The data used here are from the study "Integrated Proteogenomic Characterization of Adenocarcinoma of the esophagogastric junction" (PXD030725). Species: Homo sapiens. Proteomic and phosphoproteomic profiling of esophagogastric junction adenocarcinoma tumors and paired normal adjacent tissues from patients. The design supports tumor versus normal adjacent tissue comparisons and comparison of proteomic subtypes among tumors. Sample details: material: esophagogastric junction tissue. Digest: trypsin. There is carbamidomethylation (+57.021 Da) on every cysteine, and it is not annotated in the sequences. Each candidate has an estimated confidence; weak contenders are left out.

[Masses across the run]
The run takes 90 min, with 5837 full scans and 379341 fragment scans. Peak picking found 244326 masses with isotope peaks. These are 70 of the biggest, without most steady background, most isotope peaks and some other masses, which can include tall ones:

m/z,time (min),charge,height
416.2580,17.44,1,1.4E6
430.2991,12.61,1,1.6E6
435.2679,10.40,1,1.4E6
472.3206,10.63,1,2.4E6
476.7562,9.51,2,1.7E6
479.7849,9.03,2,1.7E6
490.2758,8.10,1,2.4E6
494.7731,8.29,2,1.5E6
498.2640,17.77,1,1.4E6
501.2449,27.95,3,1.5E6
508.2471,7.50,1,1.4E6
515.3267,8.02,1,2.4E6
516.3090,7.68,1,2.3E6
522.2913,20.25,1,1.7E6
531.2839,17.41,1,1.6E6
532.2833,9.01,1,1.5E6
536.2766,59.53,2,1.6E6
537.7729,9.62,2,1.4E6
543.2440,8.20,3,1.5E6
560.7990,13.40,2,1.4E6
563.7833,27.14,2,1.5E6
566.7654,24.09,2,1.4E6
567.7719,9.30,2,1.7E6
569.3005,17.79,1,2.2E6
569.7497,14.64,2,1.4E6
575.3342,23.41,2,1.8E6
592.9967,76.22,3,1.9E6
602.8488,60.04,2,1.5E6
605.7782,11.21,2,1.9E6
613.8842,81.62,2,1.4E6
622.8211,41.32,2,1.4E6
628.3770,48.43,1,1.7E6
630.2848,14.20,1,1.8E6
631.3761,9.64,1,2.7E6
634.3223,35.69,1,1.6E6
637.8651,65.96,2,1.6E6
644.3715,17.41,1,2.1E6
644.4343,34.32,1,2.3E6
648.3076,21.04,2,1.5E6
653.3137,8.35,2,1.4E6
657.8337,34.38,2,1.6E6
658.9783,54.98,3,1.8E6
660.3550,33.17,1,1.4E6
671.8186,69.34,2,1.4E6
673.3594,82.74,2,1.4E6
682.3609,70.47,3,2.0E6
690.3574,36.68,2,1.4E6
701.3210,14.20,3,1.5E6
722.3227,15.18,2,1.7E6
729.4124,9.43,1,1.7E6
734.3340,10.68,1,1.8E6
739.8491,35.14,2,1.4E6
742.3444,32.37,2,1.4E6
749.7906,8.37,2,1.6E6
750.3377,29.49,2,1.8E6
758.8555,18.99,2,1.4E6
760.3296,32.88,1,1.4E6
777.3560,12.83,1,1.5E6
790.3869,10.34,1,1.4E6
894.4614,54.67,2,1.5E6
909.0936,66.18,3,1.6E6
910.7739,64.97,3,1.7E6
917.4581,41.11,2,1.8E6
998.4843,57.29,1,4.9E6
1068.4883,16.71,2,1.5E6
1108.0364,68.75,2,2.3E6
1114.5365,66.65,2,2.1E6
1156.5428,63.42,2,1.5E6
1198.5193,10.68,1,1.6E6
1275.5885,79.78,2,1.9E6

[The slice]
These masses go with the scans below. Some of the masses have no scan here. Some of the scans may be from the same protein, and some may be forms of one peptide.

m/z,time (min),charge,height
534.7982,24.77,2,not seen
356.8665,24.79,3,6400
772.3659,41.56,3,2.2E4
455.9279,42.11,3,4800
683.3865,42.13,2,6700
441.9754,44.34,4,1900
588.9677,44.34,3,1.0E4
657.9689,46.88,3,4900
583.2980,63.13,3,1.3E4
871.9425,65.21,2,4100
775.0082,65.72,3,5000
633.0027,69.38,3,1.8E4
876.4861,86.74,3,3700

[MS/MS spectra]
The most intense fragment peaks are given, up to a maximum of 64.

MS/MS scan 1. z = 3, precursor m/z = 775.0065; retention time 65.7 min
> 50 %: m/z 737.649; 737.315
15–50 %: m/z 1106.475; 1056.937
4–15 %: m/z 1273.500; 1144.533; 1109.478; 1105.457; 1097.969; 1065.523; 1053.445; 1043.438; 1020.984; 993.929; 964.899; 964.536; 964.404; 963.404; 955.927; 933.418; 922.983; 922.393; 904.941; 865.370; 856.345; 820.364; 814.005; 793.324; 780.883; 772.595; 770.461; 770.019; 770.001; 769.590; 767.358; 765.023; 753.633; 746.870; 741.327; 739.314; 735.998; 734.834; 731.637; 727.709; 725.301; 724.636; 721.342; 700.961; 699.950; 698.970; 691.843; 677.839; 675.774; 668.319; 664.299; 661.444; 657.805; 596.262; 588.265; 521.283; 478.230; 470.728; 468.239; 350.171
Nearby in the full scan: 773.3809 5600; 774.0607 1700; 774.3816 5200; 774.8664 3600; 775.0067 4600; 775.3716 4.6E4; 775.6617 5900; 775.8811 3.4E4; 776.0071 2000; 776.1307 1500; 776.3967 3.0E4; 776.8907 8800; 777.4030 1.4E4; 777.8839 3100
Suggested sequence: IPWQNYHLNDWMEEEYR
Confidence: fairly high
From: Galactoside alpha-(1,2)-fucosyltransferase 2 (FUT2, Q10981)
Peaks accounted for: y4 (596.262), y5 +E (725.301), y6 +M (856.345), y15++ (1056.937), y16++ +P (1105.457), y16+++ (737.315), y16+++ iso1 (737.649)

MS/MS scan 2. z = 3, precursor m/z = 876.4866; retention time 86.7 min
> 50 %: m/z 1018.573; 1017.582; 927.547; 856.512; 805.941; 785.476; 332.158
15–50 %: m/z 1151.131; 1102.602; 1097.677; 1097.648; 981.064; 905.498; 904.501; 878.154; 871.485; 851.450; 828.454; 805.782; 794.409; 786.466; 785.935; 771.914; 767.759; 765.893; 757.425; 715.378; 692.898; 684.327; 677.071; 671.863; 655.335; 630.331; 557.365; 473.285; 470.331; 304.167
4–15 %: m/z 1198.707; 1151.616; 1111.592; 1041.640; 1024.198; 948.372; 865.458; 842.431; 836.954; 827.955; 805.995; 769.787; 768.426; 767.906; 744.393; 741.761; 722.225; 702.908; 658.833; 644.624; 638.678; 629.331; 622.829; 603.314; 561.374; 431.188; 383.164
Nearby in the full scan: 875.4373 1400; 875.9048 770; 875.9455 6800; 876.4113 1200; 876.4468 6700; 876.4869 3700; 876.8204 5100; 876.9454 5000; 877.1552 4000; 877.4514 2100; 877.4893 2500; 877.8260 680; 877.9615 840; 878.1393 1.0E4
Suggested sequence: IFKPEAAFLPEWTGIAADLSPLLK
Confidence: high
From: Galactoside alpha-(1,2)-fucosyltransferase 2 (FUT2, Q10981)
Peaks accounted for: y4 (470.331), y5 +S (557.365), y7 +DL (785.476), y8 +A (856.512), y9 +A (927.547), y11 +GI (1097.648), y12 +T (1198.707), y13++ +W (692.898), y15++ +PE (805.941), b7 (757.425), b8 +F (904.501), b9 +L (1017.582), b12++ +PEW (715.378), b13++ +T (765.893), b14++ +G (794.409), y21-NH3++ (1111.592), b15-NH3++ (842.431), int(PEAAFL) (629.331)

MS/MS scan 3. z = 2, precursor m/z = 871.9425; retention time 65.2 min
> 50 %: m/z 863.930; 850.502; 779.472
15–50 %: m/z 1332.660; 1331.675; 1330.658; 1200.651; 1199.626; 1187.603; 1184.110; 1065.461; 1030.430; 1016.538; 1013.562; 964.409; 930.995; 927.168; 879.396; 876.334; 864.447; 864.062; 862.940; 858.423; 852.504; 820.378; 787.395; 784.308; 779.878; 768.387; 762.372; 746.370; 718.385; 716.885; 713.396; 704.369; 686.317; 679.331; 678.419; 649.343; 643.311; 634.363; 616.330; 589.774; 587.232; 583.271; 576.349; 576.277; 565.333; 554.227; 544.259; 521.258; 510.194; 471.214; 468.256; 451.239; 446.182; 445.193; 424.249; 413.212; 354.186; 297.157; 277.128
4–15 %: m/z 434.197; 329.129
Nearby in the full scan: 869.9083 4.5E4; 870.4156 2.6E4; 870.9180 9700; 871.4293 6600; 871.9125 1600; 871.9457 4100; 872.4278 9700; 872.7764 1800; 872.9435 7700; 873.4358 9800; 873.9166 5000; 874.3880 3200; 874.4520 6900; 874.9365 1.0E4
Suggested sequence: LGNQMGEYATLYALAK
Confidence: fairly high
From: Galactoside alpha-(1,2)-fucosyltransferase 2 (FUT2, Q10981)
Peaks accounted for: y5 (565.333), y6 +L (678.419), y7 +T (779.472), y8 +A (850.502), y9 +Y (1013.562), y11 +GE (1199.626), y12 +M (1330.658), b4 (413.212), b5 +M (544.259), b9 (964.409), b10 +T (1065.461), b6-H2O (583.271), precursor-H2O++ (862.940)

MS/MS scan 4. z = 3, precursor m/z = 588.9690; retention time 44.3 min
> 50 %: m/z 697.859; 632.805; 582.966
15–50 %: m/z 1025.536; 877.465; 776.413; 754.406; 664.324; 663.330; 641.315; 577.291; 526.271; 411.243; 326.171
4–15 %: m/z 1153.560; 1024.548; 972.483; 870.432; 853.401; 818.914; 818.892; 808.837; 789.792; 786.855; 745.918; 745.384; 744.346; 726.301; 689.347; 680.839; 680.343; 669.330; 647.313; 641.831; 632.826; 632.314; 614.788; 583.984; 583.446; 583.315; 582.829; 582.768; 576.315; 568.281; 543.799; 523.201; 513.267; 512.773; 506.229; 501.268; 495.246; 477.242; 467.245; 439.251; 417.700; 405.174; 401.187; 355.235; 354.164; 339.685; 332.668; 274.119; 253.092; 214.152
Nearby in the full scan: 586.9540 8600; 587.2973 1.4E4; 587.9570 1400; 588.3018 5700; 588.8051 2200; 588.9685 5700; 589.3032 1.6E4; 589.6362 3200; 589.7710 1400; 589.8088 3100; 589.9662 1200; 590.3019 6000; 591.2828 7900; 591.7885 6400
Suggested sequence: QEILQEFTLHDHVR
Confidence: high
From: Galactoside alpha-(1,2)-fucosyltransferase 2 (FUT2, Q10981)
Peaks accounted for: y3 +HVR (411.243), y4 +D (526.271), y5 +H (663.330), y6 +L (776.413), y7 +T (877.465), y8 +F (1024.548), y8++ (512.773), y9 +E (1153.560), y9++ (577.291), y10++ +Q (641.315), y11++ +L (697.859), y12++ +I (754.406), y13++ +E (818.914), y9-H2O++ (568.281), y10-H2O++ (632.314), y10-NH3++ (632.805), y11-NH3++ (689.347), b3-NH3 (354.164), b4-NH3 (467.245), b7-H2O (870.432), b8-NH3 (972.483), b11-NH3++ (669.330), precursor-H2O+++ (582.966), int(HD) (253.092), int(ILQ) (355.235), int(QEF) (405.174)

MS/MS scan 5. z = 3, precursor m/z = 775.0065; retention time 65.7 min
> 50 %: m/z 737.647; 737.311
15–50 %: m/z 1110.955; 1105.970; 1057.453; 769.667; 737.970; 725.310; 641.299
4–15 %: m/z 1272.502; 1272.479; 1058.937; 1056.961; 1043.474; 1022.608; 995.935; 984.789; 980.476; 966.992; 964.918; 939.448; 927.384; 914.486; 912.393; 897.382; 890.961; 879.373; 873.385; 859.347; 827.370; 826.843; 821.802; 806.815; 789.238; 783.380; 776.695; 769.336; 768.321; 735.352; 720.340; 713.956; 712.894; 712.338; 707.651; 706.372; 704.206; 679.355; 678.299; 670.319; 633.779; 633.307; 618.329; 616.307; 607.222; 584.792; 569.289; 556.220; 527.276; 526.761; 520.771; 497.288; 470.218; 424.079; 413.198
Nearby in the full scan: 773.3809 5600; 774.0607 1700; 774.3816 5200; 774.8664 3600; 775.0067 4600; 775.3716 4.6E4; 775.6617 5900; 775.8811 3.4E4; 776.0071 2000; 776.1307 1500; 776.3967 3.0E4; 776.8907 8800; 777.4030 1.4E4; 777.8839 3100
Same precursor as scan 1 and at about the same time. Shared peaks include that scan's y5, y15++ and y16+++.
Suggested sequence: IPWQNYHLNDWMEEEYR
Confidence: fairly high
From: Galactoside alpha-(1,2)-fucosyltransferase 2 (FUT2, Q10981)
Peaks accounted for: y5 (725.310), y15++ (1056.961), y16+++ +P (737.311), b7 (939.448), b7++ (470.218), b8++ +L (526.761), b10++ +ND (641.299), precursor-NH3+++ (769.336), y16+++ iso1 (737.647), precursor-NH3+++ iso1 (769.667), y15++ iso1 (1057.453)

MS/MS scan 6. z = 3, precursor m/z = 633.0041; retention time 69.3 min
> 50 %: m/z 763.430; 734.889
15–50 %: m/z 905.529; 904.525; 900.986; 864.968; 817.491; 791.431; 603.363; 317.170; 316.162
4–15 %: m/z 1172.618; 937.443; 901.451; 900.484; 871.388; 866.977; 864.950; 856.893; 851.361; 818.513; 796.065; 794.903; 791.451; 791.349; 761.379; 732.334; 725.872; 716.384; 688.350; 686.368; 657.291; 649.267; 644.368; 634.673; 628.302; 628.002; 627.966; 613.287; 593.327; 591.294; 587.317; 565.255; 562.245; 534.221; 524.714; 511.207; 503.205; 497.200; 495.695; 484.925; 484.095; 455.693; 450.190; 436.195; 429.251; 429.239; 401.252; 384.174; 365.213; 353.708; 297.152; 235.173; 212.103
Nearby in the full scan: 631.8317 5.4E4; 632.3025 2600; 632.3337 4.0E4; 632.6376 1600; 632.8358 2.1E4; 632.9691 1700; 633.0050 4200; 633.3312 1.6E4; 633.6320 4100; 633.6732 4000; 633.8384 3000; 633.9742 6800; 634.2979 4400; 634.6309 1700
Suggested sequence: PAFIPAQMHSTLAPIFR
Confidence: high
From: Galactoside alpha-(1,2)-fucosyltransferase 2 (FUT2, Q10981)
Peaks accounted for: y5 (603.363), y7 +TL (817.491), y8 +S (904.525), y10 +MH (1172.618), y12++ +AQ (686.368), y13++ +P (734.889), y14++ +I (791.431), y15++ +F (864.968), y16++ +A (900.484), b3 +PAF (316.162), b4 +I (429.251), b11++ (591.294), y13-H2O++ (725.872), a4 (401.252), int(PAQMH) (565.255), y16++ iso1 (900.986)

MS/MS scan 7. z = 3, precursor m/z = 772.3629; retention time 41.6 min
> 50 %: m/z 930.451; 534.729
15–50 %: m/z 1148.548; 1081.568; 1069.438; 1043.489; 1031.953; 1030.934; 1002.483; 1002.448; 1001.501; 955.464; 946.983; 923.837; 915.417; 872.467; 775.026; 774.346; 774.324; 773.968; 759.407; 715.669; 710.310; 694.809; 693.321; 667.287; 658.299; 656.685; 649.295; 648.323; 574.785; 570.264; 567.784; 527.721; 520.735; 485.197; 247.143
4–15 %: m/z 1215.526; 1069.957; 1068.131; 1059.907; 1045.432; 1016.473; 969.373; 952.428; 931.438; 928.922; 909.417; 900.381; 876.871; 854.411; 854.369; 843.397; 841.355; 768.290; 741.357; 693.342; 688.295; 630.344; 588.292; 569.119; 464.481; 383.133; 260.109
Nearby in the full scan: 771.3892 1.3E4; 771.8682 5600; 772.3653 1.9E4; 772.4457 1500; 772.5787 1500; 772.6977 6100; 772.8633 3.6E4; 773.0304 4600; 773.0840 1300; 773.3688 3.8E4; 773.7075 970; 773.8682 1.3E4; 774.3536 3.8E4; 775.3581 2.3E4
Suggested sequence: ENIDTSHGDVVFAGDGIEGSPAK
Confidence: fairly high
From: Galactoside alpha-(1,2)-fucosyltransferase 2 (FUT2, Q10981)
Peaks accounted for: y6 (588.292), y10 (930.451), y11 +A (1001.501), y12 +F (1148.548), y12++ (574.785), b8 (854.369), b9 +D (969.373), b9++ (485.197), b10++ +V (534.729), b13++ +VFA (693.321), b18++ (928.922), b12-NH3++ (649.295)

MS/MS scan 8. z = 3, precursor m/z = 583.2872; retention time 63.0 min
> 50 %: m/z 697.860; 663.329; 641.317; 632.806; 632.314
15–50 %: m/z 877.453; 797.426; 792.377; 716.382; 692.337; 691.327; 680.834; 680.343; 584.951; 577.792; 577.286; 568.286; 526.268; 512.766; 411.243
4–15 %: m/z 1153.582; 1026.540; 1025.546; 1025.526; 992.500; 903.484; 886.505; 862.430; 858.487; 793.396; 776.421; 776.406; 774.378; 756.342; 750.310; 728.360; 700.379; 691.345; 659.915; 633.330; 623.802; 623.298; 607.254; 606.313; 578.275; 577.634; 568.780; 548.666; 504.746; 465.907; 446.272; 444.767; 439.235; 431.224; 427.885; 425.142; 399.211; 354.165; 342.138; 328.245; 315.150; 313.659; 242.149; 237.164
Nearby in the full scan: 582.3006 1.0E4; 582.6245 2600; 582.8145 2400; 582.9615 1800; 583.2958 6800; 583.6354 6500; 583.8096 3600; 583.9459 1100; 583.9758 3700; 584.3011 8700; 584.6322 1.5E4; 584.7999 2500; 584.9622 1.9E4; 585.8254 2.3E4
Relative to scan 4, the neutral mass is about 17.05 Da lighter. Recurring here: that scan's y5, y6, y7, y8++, y9, y9++, y10++ and y11++.
Suggested sequence: [-17.0265]-QEILQEFTLHDHVR
Confidence: high
From: Galactoside alpha-(1,2)-fucosyltransferase 2 (FUT2, Q10981)
Peaks accounted for: y3 +HVR (411.243), y4 +D (526.268), y5 +H (663.329), y6 +L (776.421), y7 +T (877.453), y7++ (439.235), y8++ +F (512.766), y9 +E (1153.582), y9++ (577.286), y10++ +Q (641.317), y11++ +L (697.860), b3 +[-17.0265]-QEI (354.165), y9-H2O++ (568.286), y9-NH3++ (568.780), y10-H2O++ (632.314), y10-NH3++ (632.806), b5-NH3 (578.275), int(LQ) (242.149)

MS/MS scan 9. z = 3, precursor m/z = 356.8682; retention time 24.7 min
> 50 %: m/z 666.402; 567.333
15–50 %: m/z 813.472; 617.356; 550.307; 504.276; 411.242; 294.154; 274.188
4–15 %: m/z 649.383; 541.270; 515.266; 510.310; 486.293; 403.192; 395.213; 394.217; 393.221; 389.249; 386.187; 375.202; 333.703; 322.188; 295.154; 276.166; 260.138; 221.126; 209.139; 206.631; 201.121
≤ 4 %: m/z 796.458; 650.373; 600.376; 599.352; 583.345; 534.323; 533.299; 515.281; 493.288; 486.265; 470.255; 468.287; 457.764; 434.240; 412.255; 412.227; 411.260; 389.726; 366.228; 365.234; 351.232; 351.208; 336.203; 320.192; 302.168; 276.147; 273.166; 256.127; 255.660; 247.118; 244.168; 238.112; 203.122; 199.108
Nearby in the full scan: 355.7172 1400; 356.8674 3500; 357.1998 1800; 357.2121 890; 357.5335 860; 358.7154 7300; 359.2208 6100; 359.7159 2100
Suggested sequence: PGTFVGVHVR
Confidence: high
From: Galactoside alpha-(1,2)-fucosyltransferase 2 (FUT2, Q10981)
Peaks accounted for: y2 +VR (274.188), y3 +H (411.242), y4 +V (510.310), y4++ (255.660), y5 +G (567.333), y6 +V (666.402), y6++ (333.703), y7 +F (813.472), y8++ +T (457.764), y9++ +G (486.265), b3 +PGT (256.127), b4 +F (403.192), y3-NH3 (394.217), y4-NH3 (493.288), y5-NH3 (550.307), y6-NH3 (649.383), y7-NH3 (796.458), b3-H2O (238.112), b6-H2O (541.270), a4 (375.202), int(GVH) (294.154), int(VHV) (336.203), int(VGVH) (393.221)

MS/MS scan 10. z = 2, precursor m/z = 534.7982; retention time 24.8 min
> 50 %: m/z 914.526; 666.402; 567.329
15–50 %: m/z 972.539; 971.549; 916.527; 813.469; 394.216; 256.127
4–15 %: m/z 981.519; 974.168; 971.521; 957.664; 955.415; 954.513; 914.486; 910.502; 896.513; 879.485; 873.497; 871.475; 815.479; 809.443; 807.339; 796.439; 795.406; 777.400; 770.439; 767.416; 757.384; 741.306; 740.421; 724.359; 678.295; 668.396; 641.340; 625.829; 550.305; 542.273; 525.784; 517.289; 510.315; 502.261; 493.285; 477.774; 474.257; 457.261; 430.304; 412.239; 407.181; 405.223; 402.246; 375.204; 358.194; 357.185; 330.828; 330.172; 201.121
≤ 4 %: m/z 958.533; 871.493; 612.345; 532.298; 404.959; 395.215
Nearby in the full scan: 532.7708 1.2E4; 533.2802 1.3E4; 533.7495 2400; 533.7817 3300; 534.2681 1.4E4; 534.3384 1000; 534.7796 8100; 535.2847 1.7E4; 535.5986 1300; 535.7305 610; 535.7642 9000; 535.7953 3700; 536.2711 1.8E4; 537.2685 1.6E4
The same neutral mass as scan 9, at another charge and at about the same time. Shared peaks include that scan's b3, y4, y5, y6 and y7.
Suggested sequence: PGTFVGVHVR
Confidence: high
From: Galactoside alpha-(1,2)-fucosyltransferase 2 (FUT2, Q10981)
Peaks accounted for: y4 (510.315), y5 +G (567.329), y6 +V (666.402), y7 +F (813.469), y8 +T (914.526), y9 +G (971.549), b3 +PGT (256.127), b5 +FV (502.261), b8 +GVH (795.406), y3-NH3 (394.216), y4-NH3 (493.285), y5-NH3 (550.305), y7-NH3 (796.439), y8-H2O (896.513), y9-NH3 (954.513), b8-H2O (777.400), a8 (767.416)

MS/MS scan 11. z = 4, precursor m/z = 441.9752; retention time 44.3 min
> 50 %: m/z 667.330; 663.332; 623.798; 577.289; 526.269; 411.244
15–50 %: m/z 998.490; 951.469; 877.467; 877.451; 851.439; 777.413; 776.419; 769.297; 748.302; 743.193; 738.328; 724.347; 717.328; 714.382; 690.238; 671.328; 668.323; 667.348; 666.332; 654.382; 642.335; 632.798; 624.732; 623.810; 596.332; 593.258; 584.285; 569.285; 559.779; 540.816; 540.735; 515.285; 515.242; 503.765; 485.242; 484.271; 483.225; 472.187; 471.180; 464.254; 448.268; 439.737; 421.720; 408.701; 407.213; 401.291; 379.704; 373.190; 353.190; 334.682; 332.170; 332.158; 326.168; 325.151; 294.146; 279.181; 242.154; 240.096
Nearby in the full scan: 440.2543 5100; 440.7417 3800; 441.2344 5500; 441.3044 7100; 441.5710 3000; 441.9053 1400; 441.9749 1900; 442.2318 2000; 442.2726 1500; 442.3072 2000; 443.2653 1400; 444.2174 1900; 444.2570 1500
Same neutral mass as scan 4, at another charge and at about the same time. Recurring here: that scan's y3, y4, y5, y6, y7 and y9++.
Suggested sequence: QEILQEFTLHDHVR
Confidence: high
From: Galactoside alpha-(1,2)-fucosyltransferase 2 (FUT2, Q10981)
Peaks accounted for: y3 +HVR (411.244), y4 +D (526.269), y5 +H (663.332), y5++ (332.170), y6 +L (776.419), y7 +T (877.467), y9++ +EF (577.289), b4 (484.271), y6-H2O++ (379.704), y8-H2O++ (503.765), y10-NH3++ (632.798), b2-H2O (240.096), b6-NH3 (724.347)

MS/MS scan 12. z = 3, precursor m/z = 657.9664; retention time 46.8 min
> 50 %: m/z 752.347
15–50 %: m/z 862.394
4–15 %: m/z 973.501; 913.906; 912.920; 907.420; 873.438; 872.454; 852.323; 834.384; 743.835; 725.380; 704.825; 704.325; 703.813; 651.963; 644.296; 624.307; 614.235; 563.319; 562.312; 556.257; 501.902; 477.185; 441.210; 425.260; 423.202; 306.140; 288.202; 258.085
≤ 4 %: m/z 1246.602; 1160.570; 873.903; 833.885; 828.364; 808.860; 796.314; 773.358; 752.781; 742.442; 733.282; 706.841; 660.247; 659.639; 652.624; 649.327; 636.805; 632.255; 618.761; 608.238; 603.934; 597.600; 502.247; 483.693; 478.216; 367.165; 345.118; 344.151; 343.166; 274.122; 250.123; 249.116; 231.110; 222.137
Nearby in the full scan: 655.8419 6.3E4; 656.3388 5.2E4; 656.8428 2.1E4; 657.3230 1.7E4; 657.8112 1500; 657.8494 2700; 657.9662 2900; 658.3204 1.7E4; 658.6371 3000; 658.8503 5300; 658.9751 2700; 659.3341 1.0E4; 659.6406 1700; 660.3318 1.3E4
Suggested sequence: FTGYPCSWTFYHHLR
Confidence: high
From: Galactoside alpha-(1,2)-fucosyltransferase 2 (FUT2, Q10981)
Peaks accounted for: y2 +LR (288.202), y3 +H (425.260), y4 +H (562.312), y5 +Y (725.380), y6 +F (872.454), y7 +T (973.501), y9 +SW (1246.602), y10++ +C (703.813), y11++ +P (752.347), y12++ +Y (833.885), y12+++ (556.257), y13++ +G (862.394), y14++ +T (912.920), b3 +FTG (306.140), y11-NH3++ (743.835), b2-H2O (231.110), precursor-H2O+++ (651.963), y12++ iso1 (834.384)

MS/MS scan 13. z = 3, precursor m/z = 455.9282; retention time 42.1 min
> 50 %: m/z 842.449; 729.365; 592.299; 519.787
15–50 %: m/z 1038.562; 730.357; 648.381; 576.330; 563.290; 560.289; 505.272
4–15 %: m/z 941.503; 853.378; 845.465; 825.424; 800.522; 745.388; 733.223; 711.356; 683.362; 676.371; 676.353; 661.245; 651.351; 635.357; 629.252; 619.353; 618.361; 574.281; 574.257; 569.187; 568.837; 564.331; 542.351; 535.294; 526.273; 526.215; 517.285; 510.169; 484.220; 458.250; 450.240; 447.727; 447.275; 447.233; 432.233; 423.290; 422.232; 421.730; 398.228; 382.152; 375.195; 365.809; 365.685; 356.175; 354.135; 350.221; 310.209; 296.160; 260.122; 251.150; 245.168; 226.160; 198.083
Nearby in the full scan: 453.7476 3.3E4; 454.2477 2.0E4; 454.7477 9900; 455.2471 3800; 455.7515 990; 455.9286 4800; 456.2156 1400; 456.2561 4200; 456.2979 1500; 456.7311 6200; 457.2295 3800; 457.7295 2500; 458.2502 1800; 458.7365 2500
Suggested sequence: ITLPVLHSATASR
Confidence: high
From: Galactoside alpha-(1,2)-fucosyltransferase 2 (FUT2, Q10981)
Peaks accounted for: y5 (505.272), y6 +S (592.299), y7 +H (729.365), y8 +L (842.449), y8++ (421.730), y9 +V (941.503), y10 +P (1038.562), y10++ (519.787), y11++ +L (576.330), y7-H2O (711.356), y7-H2O++ (356.175), y8-NH3 (825.424), b3-H2O (310.209), int(LH) (251.150), int(SAT) (260.122)

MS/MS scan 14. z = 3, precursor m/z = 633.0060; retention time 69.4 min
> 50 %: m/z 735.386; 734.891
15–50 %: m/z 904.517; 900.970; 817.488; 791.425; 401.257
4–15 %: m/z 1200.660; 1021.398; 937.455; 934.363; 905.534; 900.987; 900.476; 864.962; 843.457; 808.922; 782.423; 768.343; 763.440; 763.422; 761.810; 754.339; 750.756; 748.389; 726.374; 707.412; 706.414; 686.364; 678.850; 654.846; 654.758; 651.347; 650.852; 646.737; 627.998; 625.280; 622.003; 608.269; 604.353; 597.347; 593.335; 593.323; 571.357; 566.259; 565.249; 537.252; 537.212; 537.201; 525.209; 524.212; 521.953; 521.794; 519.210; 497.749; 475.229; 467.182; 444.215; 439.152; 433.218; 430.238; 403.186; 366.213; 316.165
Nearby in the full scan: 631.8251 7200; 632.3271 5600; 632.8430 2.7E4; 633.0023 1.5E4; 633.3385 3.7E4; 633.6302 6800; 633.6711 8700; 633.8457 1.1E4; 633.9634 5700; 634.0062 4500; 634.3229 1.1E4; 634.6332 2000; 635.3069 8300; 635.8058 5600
Same precursor as scan 6 and at about the same time. The peaks in common include that scan's b3, y7, y8, y12++, y13++, y14++, y15++ and y16++.
Suggested sequence: PAFIPAQMHSTLAPIFR
Confidence: high
From: Galactoside alpha-(1,2)-fucosyltransferase 2 (FUT2, Q10981)
Peaks accounted for: y7 (817.488), y8 +S (904.517), y11++ +QMH (650.852), y12++ +A (686.364), y13++ +P (734.891), y14++ +I (791.425), y15++ +F (864.962), y16++ +A (900.476), b3 +PAF (316.165), b6 +IPA (597.347), y13-NH3++ (726.374), y14-H2O++ (782.423), int(PAQMH) (565.249), y13++ iso1 (735.386)

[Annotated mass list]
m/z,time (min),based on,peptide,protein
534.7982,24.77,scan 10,PGTFVGVHVR,FUT2
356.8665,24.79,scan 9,PGTFVGVHVR,FUT2
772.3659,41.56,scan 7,ENIDTSHGDVVFAGDGIEGSPAK,FUT2
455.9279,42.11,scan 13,ITLPVLHSATASR,FUT2
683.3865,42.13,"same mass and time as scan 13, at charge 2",ITLPVLHSATASR,FUT2
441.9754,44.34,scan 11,QEILQEFTLHDHVR,FUT2
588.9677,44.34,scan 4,QEILQEFTLHDHVR,FUT2
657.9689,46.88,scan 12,FTGYPCSWTFYHHLR,FUT2
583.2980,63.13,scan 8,[-17.0265]-QEILQEFTLHDHVR,FUT2
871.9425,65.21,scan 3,LGNQMGEYATLYALAK,FUT2
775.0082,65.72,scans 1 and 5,IPWQNYHLNDWMEEEYR,FUT2
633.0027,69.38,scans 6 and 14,PAFIPAQMHSTLAPIFR,FUT2
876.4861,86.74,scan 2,IFKPEAAFLPEWTGIAADLSPLLK,FUT2

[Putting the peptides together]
- Scans 1, 2, 3, 4, 5, 6, 7, 8, 9, 10, 11, 12, 13 and 14: 9 peptides of Galactoside alpha-(1,2)-fucosyltransferase 2 (FUT2, Q10981). These scans cover residues 72-87, 92-138, 147-175, 192-201, 251-273 and 319-342 of its 343 residues.